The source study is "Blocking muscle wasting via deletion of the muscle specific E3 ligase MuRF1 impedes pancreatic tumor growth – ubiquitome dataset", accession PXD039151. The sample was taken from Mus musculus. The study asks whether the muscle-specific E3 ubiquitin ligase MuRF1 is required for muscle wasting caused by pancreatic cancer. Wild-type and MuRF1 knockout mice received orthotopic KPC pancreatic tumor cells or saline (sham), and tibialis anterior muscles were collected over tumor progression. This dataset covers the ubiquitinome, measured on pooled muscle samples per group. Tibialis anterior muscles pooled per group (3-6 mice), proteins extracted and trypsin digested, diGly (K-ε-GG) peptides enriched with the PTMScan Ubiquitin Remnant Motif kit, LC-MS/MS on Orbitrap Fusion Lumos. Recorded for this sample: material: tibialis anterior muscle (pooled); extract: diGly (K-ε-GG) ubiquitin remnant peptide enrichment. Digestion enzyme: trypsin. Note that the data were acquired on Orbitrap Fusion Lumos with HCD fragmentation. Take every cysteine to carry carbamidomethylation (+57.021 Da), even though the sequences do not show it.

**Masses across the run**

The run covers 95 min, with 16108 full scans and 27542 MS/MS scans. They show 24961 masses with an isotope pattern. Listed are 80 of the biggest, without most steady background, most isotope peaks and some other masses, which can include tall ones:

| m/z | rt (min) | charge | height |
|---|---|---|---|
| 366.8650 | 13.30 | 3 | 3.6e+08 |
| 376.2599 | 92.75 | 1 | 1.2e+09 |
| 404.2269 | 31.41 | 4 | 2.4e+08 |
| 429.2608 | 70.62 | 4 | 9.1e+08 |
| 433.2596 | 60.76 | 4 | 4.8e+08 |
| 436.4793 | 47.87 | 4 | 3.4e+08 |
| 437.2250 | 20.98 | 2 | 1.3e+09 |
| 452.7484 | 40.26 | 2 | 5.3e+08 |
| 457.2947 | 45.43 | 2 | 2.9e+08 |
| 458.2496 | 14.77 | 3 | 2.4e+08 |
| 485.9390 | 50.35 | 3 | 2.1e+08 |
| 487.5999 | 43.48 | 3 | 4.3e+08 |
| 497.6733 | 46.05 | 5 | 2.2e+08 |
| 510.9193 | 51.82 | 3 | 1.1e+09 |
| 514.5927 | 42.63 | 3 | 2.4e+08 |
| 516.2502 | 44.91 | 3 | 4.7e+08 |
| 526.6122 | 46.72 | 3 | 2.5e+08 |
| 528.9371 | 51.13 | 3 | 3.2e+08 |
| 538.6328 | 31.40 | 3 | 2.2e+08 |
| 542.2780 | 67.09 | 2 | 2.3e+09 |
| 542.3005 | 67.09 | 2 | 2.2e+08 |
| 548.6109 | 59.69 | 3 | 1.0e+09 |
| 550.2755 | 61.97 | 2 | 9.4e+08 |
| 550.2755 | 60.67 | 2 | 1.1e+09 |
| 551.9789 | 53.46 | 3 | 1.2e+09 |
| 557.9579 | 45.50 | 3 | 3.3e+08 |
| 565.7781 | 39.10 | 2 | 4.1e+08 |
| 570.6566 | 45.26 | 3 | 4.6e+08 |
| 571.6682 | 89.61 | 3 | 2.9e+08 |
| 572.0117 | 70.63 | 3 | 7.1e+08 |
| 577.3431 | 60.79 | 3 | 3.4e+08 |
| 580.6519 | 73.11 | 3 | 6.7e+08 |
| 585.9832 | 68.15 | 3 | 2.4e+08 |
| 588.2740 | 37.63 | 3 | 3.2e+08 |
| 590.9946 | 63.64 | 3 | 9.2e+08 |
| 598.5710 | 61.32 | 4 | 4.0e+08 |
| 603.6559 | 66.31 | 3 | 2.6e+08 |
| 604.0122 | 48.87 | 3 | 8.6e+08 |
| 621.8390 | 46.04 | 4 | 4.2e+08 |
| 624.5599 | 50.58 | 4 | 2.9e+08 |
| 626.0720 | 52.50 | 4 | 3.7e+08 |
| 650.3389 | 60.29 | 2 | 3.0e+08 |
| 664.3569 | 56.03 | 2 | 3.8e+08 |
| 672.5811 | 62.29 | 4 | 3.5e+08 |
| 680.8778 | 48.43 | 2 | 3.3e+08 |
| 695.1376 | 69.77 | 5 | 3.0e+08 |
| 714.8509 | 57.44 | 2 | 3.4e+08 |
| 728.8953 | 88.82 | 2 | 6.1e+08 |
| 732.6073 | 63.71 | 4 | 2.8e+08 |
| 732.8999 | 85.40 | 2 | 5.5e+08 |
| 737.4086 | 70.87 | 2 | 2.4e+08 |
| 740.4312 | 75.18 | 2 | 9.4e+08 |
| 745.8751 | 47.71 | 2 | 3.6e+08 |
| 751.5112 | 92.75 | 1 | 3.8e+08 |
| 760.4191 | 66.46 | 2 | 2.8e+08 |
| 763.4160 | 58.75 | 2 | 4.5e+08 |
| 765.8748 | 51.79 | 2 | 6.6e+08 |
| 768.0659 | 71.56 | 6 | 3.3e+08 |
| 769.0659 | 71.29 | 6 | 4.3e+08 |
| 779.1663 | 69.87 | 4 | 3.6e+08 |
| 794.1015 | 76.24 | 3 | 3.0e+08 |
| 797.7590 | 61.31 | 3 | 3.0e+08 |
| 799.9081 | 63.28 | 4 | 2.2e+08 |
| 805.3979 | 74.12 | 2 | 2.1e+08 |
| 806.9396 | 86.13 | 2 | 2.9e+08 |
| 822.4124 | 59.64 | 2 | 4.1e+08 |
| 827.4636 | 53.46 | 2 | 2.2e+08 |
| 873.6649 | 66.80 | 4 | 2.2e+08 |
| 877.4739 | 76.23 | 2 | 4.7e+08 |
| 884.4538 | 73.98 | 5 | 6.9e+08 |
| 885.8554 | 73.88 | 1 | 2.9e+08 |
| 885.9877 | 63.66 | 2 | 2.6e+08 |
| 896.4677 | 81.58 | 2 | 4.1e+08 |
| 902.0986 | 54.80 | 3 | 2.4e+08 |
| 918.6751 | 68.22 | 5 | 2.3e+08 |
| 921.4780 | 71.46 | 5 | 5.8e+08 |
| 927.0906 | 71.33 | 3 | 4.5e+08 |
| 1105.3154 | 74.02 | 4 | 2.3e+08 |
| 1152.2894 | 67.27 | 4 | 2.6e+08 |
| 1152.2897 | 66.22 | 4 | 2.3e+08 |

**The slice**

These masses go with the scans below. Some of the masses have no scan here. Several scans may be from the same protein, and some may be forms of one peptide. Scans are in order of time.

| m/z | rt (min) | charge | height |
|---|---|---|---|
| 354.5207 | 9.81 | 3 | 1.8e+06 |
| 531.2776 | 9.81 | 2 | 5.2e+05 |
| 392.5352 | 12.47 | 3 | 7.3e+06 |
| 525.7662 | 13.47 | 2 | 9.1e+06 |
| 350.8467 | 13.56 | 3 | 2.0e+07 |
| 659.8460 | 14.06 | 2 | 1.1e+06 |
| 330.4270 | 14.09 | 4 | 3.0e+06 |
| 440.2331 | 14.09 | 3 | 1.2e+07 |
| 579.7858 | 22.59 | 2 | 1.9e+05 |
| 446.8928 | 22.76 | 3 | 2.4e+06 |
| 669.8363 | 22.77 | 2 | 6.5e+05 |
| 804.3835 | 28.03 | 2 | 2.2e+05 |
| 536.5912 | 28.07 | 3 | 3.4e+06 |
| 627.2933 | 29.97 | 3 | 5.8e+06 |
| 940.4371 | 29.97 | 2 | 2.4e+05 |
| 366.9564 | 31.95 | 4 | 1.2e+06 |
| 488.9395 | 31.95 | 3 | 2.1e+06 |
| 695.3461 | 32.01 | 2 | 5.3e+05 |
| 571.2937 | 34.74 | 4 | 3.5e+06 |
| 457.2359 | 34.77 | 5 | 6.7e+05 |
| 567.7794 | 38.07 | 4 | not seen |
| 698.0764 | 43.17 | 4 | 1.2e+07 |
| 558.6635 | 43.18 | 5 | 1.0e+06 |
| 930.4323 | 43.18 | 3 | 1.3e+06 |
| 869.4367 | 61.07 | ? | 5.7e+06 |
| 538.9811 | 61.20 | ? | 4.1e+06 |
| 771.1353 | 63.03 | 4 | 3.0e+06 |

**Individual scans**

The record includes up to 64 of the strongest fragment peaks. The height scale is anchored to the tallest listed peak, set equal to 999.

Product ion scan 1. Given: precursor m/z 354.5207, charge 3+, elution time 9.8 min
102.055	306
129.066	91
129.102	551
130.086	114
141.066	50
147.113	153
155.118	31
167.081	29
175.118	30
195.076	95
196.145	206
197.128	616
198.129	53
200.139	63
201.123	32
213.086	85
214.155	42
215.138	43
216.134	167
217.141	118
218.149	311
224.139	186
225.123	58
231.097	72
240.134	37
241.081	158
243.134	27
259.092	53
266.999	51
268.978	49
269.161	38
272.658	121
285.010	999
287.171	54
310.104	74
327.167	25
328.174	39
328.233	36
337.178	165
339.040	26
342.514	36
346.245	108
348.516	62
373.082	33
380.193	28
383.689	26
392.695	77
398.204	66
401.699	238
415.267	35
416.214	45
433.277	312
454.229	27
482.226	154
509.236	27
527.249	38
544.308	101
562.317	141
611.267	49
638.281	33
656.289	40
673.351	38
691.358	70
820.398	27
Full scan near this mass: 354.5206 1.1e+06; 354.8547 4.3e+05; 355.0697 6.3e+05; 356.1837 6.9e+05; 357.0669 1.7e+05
Best hit: QLEEESKAK
Confidence: very high
Source protein: Myosin-4 (Myh4, Q5SX39) (or a close relative)
Fragment matches: y1-H2O (129.102) | y4 (433.277) | y2 (218.149) | imm(E) (102.055) | y7-H2O++ (401.699) | b2-H2O (224.139) | y6-H2O++ (337.178) | b4-H2O (482.226) | y1 (147.113) | y5 (562.317) | y5-H2O++ (272.658) | y4++ (217.141) | y1-NH3 (130.086) | y3 (346.245) | y5-H2O (544.308) | y6 (691.358) | y2-H2O (200.139) | parent-H2O+++ (348.516) | b2-NH3 (225.123) | internal-SKA (287.171) | b5-H2O (611.267) | internal-ESKA (416.214) | a2 (214.155) | y6-H2O (673.351) | internal-SKA-H2O (269.161) | y3-H2O (328.233) | y4-H2O (415.267) | y2-NH3 (201.123) | y7 (820.398)

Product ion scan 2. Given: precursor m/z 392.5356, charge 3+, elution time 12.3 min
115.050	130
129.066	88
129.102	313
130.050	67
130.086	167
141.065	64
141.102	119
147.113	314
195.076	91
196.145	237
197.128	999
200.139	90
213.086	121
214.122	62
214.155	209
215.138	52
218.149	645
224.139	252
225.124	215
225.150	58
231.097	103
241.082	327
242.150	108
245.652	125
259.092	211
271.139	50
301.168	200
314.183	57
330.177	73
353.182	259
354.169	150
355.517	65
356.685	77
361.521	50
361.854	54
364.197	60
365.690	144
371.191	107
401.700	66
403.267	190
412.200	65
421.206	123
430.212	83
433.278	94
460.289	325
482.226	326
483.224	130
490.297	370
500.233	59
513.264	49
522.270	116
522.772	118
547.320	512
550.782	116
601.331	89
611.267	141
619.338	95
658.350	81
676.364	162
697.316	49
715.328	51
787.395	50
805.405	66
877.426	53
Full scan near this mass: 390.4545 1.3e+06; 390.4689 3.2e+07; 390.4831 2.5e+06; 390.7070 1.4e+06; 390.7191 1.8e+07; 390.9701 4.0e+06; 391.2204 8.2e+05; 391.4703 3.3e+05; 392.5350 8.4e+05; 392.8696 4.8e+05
Relative to scan 1, this peptide measures about 114.04 Da heavier. The peaks in common include that scan's y1 and y2. Moved by the same mass: scan 1's y3 to 460.289, y4 to 547.320, y5 to 676.364, y6 to 805.405.
Best hit: QLEEESK(gg)AK
Confidence: very high
Source protein: Myosin-4 (Myh4, Q5SX39) (or a close relative)
Fragment matches: y2 (218.149) | y4 (547.320) | internal-EE-H2O (241.082) | b4-H2O (482.226) | y3 (460.289) | y1 (147.113) | y1-H2O (129.102) | b3-H2O (353.182) | b2-H2O (224.139) | b2-NH3 (225.124) | internal-EE (259.092) | a2 (214.155) | y1-NH3 (130.086) | y5 (676.364) | b3-NH3 (354.169) | b5-H2O (611.267) | b2 (242.150) | b3 (371.191) | internal-EE-CO (231.097) | y2-H2O (200.139) | y5-H2O (658.350) | internal-SK(gg) (330.177) | y6 (805.405) | b4 (500.233) | internal-K(gg)A (314.183) | y6-H2O (787.395)

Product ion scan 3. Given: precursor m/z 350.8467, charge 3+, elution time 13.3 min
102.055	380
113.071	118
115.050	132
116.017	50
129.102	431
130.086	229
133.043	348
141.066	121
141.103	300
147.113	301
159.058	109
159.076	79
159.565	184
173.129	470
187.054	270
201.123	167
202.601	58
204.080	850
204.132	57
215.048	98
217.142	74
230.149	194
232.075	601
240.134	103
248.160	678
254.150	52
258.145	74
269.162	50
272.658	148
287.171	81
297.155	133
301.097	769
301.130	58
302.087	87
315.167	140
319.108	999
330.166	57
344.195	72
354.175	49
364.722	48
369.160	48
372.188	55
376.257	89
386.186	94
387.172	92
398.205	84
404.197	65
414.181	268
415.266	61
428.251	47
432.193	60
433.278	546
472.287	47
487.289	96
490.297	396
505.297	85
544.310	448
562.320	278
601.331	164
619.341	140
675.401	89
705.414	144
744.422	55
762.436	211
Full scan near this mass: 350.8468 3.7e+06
Best hit: CASLEK(gg)TK
Confidence: very high
Source protein: Myosin-4 (Myh4, Q5SX39) (or a close relative)
Fragment matches: b3 (319.108) | a2 (204.080) | b3-H2O (301.097) | y2 (248.160) | b2 (232.075) | internal-SL-CO (173.129) | y1-H2O (129.102) | y3 (490.297) | imm(E) (102.055) | a1 (133.043) | y1 (147.113) | b4-H2O (414.181) | y1-NH3 (130.086) | y2-H2O (230.149) | internal-SL (201.123) | y4-H2O (601.331) | y4 (619.341) | internal-AS-H2O (141.066) | internal-AS (159.076) | internal-K(gg)T (344.195) | a4 (404.197) | b4 (432.193) | internal-SLE (330.166) | internal-EK(gg) (372.188) | internal-EK(gg)-H2O (354.175) | y3-H2O (472.287)

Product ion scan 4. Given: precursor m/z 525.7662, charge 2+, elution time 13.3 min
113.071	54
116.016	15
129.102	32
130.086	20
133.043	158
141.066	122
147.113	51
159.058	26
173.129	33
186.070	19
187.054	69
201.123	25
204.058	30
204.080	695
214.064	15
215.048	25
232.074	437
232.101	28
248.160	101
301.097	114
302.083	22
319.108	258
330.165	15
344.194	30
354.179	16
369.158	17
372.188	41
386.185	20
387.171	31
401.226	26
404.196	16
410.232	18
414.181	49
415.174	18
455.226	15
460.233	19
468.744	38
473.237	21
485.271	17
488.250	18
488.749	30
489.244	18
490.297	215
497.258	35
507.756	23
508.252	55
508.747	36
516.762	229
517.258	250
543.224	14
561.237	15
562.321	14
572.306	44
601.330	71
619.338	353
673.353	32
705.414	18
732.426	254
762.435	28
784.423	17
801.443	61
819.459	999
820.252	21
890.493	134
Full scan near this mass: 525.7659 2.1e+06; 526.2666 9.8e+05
Same neutral mass as scan 3, in a different charge state and at about the same time. The peaks in common include that scan's b2, b3, y1, y2, y3 and y4.
Best hit: CASLEK(gg)TK
Confidence: very high
Source protein: Myosin-4 (Myh4, Q5SX39) (or a close relative)
Fragment matches: y6 (819.459) | a2 (204.080) | b2 (232.074) | y4 (619.338) | b3 (319.108) | y5 (732.426) | parent-NH3++ (517.258) | parent-H2O++ (516.762) | y3 (490.297) | a1 (133.043) | y7 (890.493) | b3-H2O (301.097) | y2 (248.160) | y4-H2O (601.330) | y6-H2O (801.443) | y1 (147.113) | b4-H2O (414.181) | internal-SLEK(gg) (572.306) | internal-EK(gg) (372.188) | internal-SL-CO (173.129) | y1-H2O (129.102) | internal-K(gg)T (344.194) | y6-H2O++ (401.226) | internal-SL (201.123) | internal-EK(gg)T (473.237) | y1-NH3 (130.086) | y6++ (410.232) | internal-LEK(gg) (485.271) | internal-EK(gg)-H2O (354.179) | b2-H2O (214.064) | internal-EK(gg)T-H2O (455.226) | internal-SLE (330.165) | b5 (561.237) | b5-H2O (543.224)

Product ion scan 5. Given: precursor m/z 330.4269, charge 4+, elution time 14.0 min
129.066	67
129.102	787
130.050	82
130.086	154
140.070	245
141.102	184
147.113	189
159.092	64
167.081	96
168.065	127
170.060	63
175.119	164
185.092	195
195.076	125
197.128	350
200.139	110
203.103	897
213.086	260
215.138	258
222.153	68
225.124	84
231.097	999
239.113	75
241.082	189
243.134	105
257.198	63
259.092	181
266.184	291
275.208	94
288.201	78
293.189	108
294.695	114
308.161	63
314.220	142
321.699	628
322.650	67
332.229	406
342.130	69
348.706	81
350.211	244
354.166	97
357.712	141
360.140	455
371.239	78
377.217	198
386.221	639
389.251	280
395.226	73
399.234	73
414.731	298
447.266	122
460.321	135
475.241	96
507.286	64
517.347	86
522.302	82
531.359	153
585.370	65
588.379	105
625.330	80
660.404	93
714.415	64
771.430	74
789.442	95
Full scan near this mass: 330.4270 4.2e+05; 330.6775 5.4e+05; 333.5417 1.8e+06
Best hit: TEELEEAKK(gg)K
Confidence: moderate
Alternatives: TEELEEAK(gg)KK, very low
Source protein: Myosin-4 (Myh4, Q5SX39) (or a close relative)
Fragment matches (top candidate): b2 (231.097) | a2 (203.103) | y1-H2O (129.102) | b3 (360.140) | y6-H2O++ (414.731) | y2 (389.251) | b2-H2O (213.086) | y5-H2O++ (350.211) | y1 (147.113) | y1-NH3 (130.086) | y4++ (294.695) | y4 (588.379) | y3 (517.347) | y2-H2O (371.239) | b3-H2O (342.130)

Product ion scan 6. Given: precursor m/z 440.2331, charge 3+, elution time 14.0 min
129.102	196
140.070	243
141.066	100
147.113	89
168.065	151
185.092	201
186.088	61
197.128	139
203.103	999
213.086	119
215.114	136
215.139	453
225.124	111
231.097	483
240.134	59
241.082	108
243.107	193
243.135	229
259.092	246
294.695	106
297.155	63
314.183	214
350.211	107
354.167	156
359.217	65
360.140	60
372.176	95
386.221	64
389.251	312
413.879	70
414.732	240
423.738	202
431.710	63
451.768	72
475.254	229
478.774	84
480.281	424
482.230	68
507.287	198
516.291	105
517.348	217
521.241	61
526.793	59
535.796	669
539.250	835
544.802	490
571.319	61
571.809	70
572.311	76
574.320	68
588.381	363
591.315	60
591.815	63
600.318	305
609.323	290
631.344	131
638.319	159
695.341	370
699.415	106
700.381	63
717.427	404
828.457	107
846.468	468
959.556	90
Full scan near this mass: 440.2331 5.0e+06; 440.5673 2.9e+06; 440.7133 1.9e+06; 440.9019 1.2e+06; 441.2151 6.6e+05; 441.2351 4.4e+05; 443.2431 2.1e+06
Best hit: TEELEEAKK(gg)K
Confidence: high
Alternatives: TEELEEAK(gg)KK, very low
Source protein: Myosin-4 (Myh4, Q5SX39) (or a close relative)
Fragment matches (top candidate): a2 (203.103) | y8-H2O++ (535.796) | y8++ (544.802) | b2 (231.097) | y6 (846.468) | internal-EL-CO (215.139) | y7++ (480.281) | y5 (717.427) | y4 (588.381) | y2 (389.251) | y9-H2O++ (600.318) | y9++ (609.323) | internal-EE (259.092) | y6-H2O++ (414.732) | internal-EL (243.135) | y3 (517.348) | y6++ (423.738) | y1-H2O (129.102) | internal-EEL-H2O (354.167) | b2-H2O (213.086) | internal-EL-H2O (225.124) | internal-EE-H2O (241.082) | y5-H2O++ (350.211) | y6-H2O (828.457) | y5-H2O (699.415) | y4++ (294.695) | internal-EEL (372.176) | y7 (959.556) | y1 (147.113) | y5++ (359.217) | internal-EAKK(gg) (571.319) | b3 (360.140)
Probable second peptide in the scan: GGAGVGSM(ox)TK/2 at m/z 440.71, with b3 (186.088) | b4 (243.107) | y4 (482.230) | y5 (539.250) | y6 (638.319) | y7 (695.341)

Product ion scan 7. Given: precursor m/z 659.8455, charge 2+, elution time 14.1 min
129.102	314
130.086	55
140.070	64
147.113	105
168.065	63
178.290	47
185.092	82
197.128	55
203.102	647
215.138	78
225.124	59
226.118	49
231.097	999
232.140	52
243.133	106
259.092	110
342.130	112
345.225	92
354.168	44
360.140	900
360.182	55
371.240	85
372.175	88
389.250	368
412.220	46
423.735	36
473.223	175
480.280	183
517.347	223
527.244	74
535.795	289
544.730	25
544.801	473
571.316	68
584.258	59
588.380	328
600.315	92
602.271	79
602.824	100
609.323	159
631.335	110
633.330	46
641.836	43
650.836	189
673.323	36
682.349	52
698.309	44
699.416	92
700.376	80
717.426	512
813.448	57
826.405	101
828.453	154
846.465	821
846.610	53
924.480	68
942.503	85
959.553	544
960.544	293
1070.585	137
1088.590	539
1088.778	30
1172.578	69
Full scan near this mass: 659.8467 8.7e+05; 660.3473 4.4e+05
The same neutral mass as scan 6, at another charge and at about the same time. Shared peaks include scan 6's y4, y5, y6, y6++, y7, y7++, y8++ and y9++.
Best hit: TEELEEAKK(gg)K
Confidence: very high
Source protein: Myosin-4 (Myh4, Q5SX39) (or a close relative)
Fragment matches: b2 (231.097) | b3 (360.140) | y6 (846.465) | a2 (203.102) | y7 (959.553) | y8 (1088.590) | y5 (717.426) | y8++ (544.801) | y2 (389.250) | y4 (588.380) | y1-H2O (129.102) | y8-H2O++ (535.795) | y3 (517.347) | parent-H2O++ (650.836) | y7++ (480.280) | b4 (473.223) | y9++ (609.323) | y6-H2O (828.453) | y8-H2O (1070.585) | b3-H2O (342.130) | internal-EE (259.092) | internal-EL (243.133) | y1 (147.113) | y9-H2O++ (600.315) | y5-H2O (699.416) | internal-EEL (372.175) | y2-H2O (371.240) | b5 (602.271) | internal-EL-CO (215.138) | b9 (1172.578) | internal-EAKK(gg) (571.316) | internal-EL-H2O (225.124) | b5-H2O (584.258) | y1-NH3 (130.086) | internal-EEL-H2O (354.168) | y6++ (423.735)

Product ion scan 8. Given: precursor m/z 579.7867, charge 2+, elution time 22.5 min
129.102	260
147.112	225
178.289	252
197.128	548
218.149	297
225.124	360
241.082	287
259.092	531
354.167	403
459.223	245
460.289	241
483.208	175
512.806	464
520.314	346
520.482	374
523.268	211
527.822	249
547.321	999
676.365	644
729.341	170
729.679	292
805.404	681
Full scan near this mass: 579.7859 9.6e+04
Against scan 2, the neutral mass is about 17.03 Da lighter. The peaks in common include scan 2's y1, y2, y3, y4, y5 and y6. Moved by the same mass: that scan's b2 to 225.124, b3 to 354.167, b4 to 483.208.
Best hit: (pyro)-QLEEESK(gg)AK
Confidence: very high
Source protein: Myosin-4 (Myh4, Q5SX39) (or a close relative)
Fragment matches: y4 (547.321) | y6 (805.404) | y5 (676.365) | a2 (197.128) | internal-EE (259.092) | b3 (354.167) | b2 (225.124) | y2 (218.149) | internal-EE-H2O (241.082) | y1-H2O (129.102) | internal-ESK(gg) (459.223) | y3 (460.289) | y1 (147.112) | b4 (483.208)

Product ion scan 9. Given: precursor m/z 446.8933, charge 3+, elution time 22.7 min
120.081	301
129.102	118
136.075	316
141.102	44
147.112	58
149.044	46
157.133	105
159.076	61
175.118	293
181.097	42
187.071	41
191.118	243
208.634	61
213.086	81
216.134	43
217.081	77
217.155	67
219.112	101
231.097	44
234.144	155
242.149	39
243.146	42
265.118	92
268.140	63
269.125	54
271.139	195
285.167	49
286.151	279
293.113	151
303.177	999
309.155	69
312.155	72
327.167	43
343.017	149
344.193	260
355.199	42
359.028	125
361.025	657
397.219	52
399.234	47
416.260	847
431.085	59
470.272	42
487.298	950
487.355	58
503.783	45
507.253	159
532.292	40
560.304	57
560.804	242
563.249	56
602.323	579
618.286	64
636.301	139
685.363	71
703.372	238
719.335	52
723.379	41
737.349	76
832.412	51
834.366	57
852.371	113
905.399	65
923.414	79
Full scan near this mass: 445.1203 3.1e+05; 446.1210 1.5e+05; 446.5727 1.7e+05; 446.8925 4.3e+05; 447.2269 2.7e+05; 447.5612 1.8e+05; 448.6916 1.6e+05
Best hit: TK(gg)YETDAIQR
Confidence: very high
Source protein: Myosin-4 (Myh4, Q5SX39) (or a close relative)
Fragment matches: y2 (303.177) | y4 (487.298) | y3 (416.260) | y5 (602.323) | imm(Y) (136.075) | y1 (175.118) | y2-NH3 (286.151) | b2 (344.193) | y6 (703.372) | b3 (507.253) | internal-YE (293.113) | b4 (636.301) | b6 (852.371) | internal-YE-CO (265.118) | internal-ET-H2O (213.086) | b7 (923.414) | internal-TD (217.081) | b5 (737.349) | y6-H2O (685.363) | b7-H2O (905.399) | b4-H2O (618.286) | y3++ (208.634) | internal-DA-CO (159.076) | b6-H2O (834.366) | b5-H2O (719.335) | y7 (832.412) | y2-H2O (285.167) | y3-NH3 (399.234) | internal-ET (231.097) | b2-NH3 (327.167) | y4-NH3 (470.272) | internal-DA (187.071) | internal-IQ (242.149)

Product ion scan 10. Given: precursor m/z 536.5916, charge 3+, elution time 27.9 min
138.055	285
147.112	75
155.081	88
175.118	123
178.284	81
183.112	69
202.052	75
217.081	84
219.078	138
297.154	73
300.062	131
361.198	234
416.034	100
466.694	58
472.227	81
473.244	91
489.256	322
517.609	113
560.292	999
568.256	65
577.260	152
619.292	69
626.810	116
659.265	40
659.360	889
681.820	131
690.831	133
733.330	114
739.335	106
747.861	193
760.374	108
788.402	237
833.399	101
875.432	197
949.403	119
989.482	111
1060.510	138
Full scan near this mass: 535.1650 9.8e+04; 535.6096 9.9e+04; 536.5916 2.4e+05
Best hit: AM(ox)SK(gg)ANSEVAQWR
Confidence: very high
Source protein: Myosin-4 (Myh4, Q5SX39) (or a close relative)
Fragment matches: y4 (560.292) | y5 (659.360) | y3 (489.256) | y6 (788.402) | y2 (361.198) | y7 (875.432) | y9 (1060.510) | b2 (219.078) | y1 (175.118) | b8 (949.403) | b6 (733.330) | y8 (989.482) | b2-CH4SO (155.081) | internal-SE (217.081) | y3-NH3 (472.227) | b5 (619.292) | b8-NH3++ (466.694)

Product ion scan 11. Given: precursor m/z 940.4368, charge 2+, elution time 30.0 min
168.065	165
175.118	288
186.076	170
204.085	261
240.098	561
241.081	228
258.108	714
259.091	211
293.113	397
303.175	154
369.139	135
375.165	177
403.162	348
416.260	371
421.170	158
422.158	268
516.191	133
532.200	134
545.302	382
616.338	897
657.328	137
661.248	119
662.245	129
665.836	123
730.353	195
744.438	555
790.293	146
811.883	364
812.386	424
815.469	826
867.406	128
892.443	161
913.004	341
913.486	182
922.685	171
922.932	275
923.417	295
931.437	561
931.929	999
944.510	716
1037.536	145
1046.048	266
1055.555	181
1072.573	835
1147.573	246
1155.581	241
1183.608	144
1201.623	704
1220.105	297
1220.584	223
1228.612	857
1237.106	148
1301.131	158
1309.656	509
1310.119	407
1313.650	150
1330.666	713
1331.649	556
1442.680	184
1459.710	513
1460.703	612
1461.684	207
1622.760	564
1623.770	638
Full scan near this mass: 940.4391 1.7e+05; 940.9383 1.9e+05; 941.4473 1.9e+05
Best hit: EQYEEEQEAKAELQR
Confidence: very high
Source protein: Myosin-4 (Myh4, Q5SX39) (or a close relative)
Fragment matches: parent-NH3++ (931.929) | y5 (616.338) | y9 (1072.573) | y7 (815.469) | y8 (944.510) | b2 (258.108) | y11 (1330.666) | y10 (1201.623) | y13 M+1 (1623.770) | y12 M+1 (1460.703) | y13 (1622.760) | b2-H2O (240.098) | parent-H2O++ (931.437) | y6 (744.438) | y12 (1459.710) | y13++ M+1 (812.386) | internal-YE (293.113) | y4 (545.302) | y3 (416.260) | y13++ (811.883) | b3-H2O (403.162) | y1 (175.118) | b2-NH3 (241.081) | internal-EE (259.091) | y12++ (730.353) | y12-NH3 (1442.680) | y9-NH3 (1055.555) | b3 (421.170) | y2 (303.175) | b6-H2O (790.293) | y10-H2O (1183.608) | b4-H2O (532.200) | internal-EEEQ (516.191) | y14-NH3++ (867.406) | y11++ (665.836) | b5-H2O (661.248)

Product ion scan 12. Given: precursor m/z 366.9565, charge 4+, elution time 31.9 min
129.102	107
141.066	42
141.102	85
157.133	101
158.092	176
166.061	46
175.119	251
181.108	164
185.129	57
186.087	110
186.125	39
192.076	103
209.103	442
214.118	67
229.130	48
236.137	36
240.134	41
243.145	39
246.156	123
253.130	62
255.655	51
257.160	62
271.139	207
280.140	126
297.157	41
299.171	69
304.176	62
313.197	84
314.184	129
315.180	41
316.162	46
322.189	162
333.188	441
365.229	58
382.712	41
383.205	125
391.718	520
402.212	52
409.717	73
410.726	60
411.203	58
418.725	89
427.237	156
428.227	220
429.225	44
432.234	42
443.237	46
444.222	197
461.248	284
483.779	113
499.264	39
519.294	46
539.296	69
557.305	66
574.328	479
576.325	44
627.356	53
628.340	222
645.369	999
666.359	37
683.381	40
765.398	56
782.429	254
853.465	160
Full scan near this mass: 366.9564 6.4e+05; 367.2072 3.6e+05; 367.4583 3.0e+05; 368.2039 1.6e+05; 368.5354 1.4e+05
Best hit: AK(gg)NALAHALQSAR
Confidence: very high
Source protein: Myosin-4 (Myh4, Q5SX39) (or a close relative)
Fragment matches: y6 (645.369) | y7++ (391.718) | y5 (574.328) | internal-AH (209.103) | y3 (333.188) | y4 (461.248) | y7 (782.429) | y1 (175.119) | y6-NH3 (628.340) | b3 (428.227) | y4-NH3 (444.222) | y1-NH3 (158.092) | internal-AH-CO (181.108) | internal-LAH (322.189) | y8 (853.465) | y8++ (427.237) | b2 (314.184) | internal-AHA (280.140) | y7-NH3++ (383.205) | y2 (246.156) | y9++ (483.779) | internal-NA (186.087) | internal-AL-CO (157.133) | y8-NH3++ (418.725) | internal-NAL (299.171) | y5-NH3 (557.305) | b7++ (410.726) | b3-NH3 (411.203) | internal-AL (185.129) | y7-NH3 (765.398) | y6-H2O (627.356) | b7-NH3++ (402.212) | y2-NH3 (229.130) | y4-H2O (443.237) | y3-NH3 (316.162) | y10++ (519.294) | y3-H2O (315.180) | b2-NH3 (297.157) | y7-H2O++ (382.712) | b6 (683.381) | b4 (499.264) | b6-NH3 (666.359)

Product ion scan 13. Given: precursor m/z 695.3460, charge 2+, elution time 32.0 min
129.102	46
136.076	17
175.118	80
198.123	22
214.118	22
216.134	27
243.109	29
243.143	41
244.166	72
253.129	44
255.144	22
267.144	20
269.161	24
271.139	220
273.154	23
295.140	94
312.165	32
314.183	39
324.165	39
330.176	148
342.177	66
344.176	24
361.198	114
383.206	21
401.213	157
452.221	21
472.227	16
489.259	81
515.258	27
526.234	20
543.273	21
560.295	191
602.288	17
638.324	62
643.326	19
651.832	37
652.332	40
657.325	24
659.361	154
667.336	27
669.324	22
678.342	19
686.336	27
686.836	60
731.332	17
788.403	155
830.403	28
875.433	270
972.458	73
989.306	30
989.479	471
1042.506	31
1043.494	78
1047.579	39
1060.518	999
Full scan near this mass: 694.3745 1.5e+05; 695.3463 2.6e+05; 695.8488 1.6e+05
Compared with scan 10, this peptide measures about 218.08 Da lighter. The peaks in common include scan 10's y2, y3, y4, y5, y6, y7, y8 and y9. Moved by the same mass: that scan's b5 to 401.213 (b3 here), b6 to 515.258 (b4 here), b8 to 731.332 (b6 here).
Best hit: SK(gg)ANSEVAQWR
Confidence: very high
Source protein: Myosin-4 (Myh4, Q5SX39) (or a close relative)
Fragment matches: y9 (1060.518) | y8 (989.479) | y7 (875.433) | y4 (560.295) | b3 (401.213) | y6 (788.403) | y5 (659.361) | b2 (330.176) | y2 (361.198) | y3 (489.259) | y1 (175.118) | y9-NH3 (1043.494) | y8-NH3 (972.458) | parent-NH3++ (686.836) | y10++ M+1 (652.332) | internal-K(gg)A (314.183) | y10++ (651.832) | b2-H2O (312.165) | y9-H2O (1042.506) | b7 (830.403) | b4 (515.258) | parent-H2O++ (686.336) | y2-NH3 (344.176) | b3-H2O (383.206) | y4-NH3 (543.273) | b6 (731.332) | b5 (602.288) | y3-NH3 (472.227)

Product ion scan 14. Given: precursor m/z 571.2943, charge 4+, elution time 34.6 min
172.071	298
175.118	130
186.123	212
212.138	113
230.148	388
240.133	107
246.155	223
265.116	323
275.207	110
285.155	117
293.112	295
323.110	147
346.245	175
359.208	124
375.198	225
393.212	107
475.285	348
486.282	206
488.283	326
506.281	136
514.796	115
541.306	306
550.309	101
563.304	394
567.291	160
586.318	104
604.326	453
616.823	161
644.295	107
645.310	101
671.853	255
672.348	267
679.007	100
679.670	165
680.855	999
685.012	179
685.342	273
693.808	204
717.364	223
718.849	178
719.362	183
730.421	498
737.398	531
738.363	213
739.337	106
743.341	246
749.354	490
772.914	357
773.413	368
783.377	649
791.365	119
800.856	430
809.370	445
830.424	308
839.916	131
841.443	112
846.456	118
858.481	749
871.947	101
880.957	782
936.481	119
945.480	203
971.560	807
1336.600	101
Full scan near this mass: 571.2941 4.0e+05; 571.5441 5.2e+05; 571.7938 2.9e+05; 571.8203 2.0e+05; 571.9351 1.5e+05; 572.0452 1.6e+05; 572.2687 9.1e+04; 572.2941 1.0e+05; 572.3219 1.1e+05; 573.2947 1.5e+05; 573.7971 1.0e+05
Best hit: TKYETDAIQRTEELEEAKK
Confidence: very high
Source protein: Myosin-4 (Myh4, Q5SX39) (or a close relative)
Fragment matches: y11++ (680.855) | y15++ (880.957) | b13++ (783.377) | y12++ (737.398) | y5 (604.326) | b7 (809.370) | b2 (230.148) | y13++ M+1 (773.413) | y13++ (772.914) | y4 (475.285) | internal-YE-CO (265.116) | y14++ (830.424) | internal-YE (293.112) | y17+++ M+1 (685.342) | y11-NH3++ (672.348) | y11-H2O++ (671.853) | b3-H2O (375.198) | y16++ (945.480) | y17+++ (685.012) | b12++ (718.849) | y3 (346.245) | y10++ (616.823) | b14++ (839.916) | y6++ (359.208) | b7-H2O (791.365) | y16-H2O++ (936.481) | y7 (846.456) | b2-H2O (212.138) | y2 (275.207) | b3 (393.212) | y5-H2O (586.318) | y15-H2O++ (871.947)

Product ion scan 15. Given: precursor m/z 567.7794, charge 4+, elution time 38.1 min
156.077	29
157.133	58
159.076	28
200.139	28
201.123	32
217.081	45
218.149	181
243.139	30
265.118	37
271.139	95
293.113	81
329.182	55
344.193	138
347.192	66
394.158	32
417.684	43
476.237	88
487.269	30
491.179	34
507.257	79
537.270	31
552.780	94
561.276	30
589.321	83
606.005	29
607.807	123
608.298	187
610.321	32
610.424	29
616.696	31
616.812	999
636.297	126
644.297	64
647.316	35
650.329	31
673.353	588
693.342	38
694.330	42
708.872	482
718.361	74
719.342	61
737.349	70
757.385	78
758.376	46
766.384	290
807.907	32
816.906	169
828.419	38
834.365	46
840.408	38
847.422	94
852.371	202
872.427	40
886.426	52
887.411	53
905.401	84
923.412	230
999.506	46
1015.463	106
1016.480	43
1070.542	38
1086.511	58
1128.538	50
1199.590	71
Against scan 9, the neutral mass is about 929.43 Da heavier. The peaks in common include scan 9's b2, b3, b4, b5, b6 and b7. Moved by the same mass, divided by the ion's charge: scan 9's y3++ to 673.353 (y11++ here).
Best hit: TK(gg)YETDAIQRTEELEEAK
Confidence: very high
Source protein: Myosin-4 (Myh4, Q5SX39) (or a close relative)
Fragment matches: y10++ (616.812) | y11++ (673.353) | y12++ (708.872) | y13++ (766.384) | b7 (923.412) | b6 (852.371) | y10-NH3++ (608.298) | y2 (218.149) | y14++ (816.906) | b2 (344.193) | b4 (636.297) | y10-H2O++ (607.807) | y9++ (552.780) | y4 (476.237) | b7-H2O (905.401) | y5 (589.321) | internal-YE (293.113) | b3 (507.257) | y13-H2O++ (757.385) | y6 (718.361) | b5 (737.349) | y3 (347.192) | b5-H2O (719.342) | y3-H2O (329.182) | b6-H2O (834.365) | internal-TD (217.081) | b6-H2O++ (417.684) | y15-H2O++ (872.427) | b13++ (840.408) | internal-YE-CO (265.118) | y14-H2O++ (807.907) | internal-YET (394.158) | y2-NH3 (201.123) | y2-H2O (200.139)

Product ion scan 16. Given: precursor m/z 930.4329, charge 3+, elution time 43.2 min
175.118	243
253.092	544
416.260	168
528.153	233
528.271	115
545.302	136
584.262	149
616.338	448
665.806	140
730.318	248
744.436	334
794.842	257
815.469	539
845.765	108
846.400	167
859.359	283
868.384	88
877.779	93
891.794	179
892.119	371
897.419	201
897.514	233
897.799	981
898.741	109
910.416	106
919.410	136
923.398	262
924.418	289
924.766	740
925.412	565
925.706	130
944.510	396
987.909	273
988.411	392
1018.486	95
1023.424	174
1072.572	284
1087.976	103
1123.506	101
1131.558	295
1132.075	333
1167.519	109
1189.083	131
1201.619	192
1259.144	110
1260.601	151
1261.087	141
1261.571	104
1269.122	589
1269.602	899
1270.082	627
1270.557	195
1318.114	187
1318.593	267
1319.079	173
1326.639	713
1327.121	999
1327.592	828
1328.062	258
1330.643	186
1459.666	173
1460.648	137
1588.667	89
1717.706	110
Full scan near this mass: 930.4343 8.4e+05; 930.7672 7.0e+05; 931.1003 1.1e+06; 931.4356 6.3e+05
Against scan 11, this peptide measures about 909.42 Da heavier. The peaks in common include scan 11's y4, y5, y6, y7, y8, y9, y10 and y11. Shifted by that mass: scan 11's b2 to 1167.519 (b9 here).
Best hit: HDCDLLREQYEEEQEAKAELQR
Confidence: very high
Source protein: Myosin-4 (Myh4, Q5SX39) (or a close relative)
Fragment matches: parent-NH3+++ (924.766) | b2 (253.092) | y7 (815.469) | y5 (616.338) | y8 (944.510) | b15++ M+1 (988.411) | y6 (744.436) | y18++ (1131.558) | parent-H2O+++ (924.418) | y9 (1072.572) | b13++ (859.359) | b15++ (987.909) | b14++ (923.398) | b12++ (794.842) | b11++ (730.318) | y1 (175.118) | b4 (528.153) | y10 (1201.619) | y21-NH3++ (1318.114) | y11 (1330.643) | b16++ (1023.424) | y3 (416.260) | y20+++ (846.400) | y20-NH3++ (1260.601) | b9++ (584.262) | b10++ (665.806) | y4 (545.302) | y19++ (1189.083) | y4-NH3 (528.271) | b13 (1717.706) | b9 (1167.519) | b7 (910.416) | y16++ (1018.486) | b12 (1588.667)

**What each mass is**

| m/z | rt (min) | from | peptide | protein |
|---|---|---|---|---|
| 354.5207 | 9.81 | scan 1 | QLEEESKAK | Myh4 (or a close relative) |
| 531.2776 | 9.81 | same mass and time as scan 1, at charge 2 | QLEEESKAK | Myh4 (or a close relative) |
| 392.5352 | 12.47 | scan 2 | QLEEESK(gg)AK | Myh4 (or a close relative) |
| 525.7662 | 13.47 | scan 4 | CASLEK(gg)TK | Myh4 (or a close relative) |
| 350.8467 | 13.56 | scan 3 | CASLEK(gg)TK | Myh4 (or a close relative) |
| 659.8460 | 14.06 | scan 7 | TEELEEAKK(gg)K | Myh4 (or a close relative) |
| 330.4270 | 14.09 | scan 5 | TEELEEAKK(gg)K (site uncertain) | Myh4 (or a close relative) |
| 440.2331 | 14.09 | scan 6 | TEELEEAKK(gg)K (site uncertain) | Myh4 (or a close relative) |
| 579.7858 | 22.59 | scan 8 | (pyro)-QLEEESK(gg)AK | Myh4 (or a close relative) |
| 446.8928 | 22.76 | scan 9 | TK(gg)YETDAIQR | Myh4 (or a close relative) |
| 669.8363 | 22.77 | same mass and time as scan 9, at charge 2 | TK(gg)YETDAIQR | Myh4 (or a close relative) |
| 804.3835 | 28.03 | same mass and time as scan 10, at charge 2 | AM(ox)SK(gg)ANSEVAQWR | Myh4 (or a close relative) |
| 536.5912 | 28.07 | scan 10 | AM(ox)SK(gg)ANSEVAQWR | Myh4 (or a close relative) |
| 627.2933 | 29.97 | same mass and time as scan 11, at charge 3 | EQYEEEQEAKAELQR | Myh4 (or a close relative) |
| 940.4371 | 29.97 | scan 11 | EQYEEEQEAKAELQR | Myh4 (or a close relative) |
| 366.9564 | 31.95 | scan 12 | AK(gg)NALAHALQSAR | Myh4 (or a close relative) |
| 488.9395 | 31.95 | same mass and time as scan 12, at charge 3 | AK(gg)NALAHALQSAR | Myh4 (or a close relative) |
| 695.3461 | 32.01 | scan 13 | SK(gg)ANSEVAQWR | Myh4 (or a close relative) |
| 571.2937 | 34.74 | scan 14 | TKYETDAIQRTEELEEAKK | Myh4 (or a close relative) |
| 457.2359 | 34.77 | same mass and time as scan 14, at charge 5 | TKYETDAIQRTEELEEAKK | Myh4 (or a close relative) |
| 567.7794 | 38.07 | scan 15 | TK(gg)YETDAIQRTEELEEAK | Myh4 (or a close relative) |
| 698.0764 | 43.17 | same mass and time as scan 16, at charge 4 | HDCDLLREQYEEEQEAKAELQR | Myh4 (or a close relative) |
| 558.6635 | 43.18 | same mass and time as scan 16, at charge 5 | HDCDLLREQYEEEQEAKAELQR | Myh4 (or a close relative) |
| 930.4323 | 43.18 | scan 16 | HDCDLLREQYEEEQEAKAELQR | Myh4 (or a close relative) |
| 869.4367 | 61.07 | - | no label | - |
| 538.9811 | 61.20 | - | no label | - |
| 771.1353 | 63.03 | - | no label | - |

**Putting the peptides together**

- Scans 1, 2, 3, 4, 5, 6, 7, 8, 9, 10, 11, 12, 13, 14, 15 and 16: 11 peptides of Myosin-4 (Myh4, Q5SX39). These scans cover residues 1322-1396 and 1415-1422 of its 1939 residues. Each could also come from a close relative.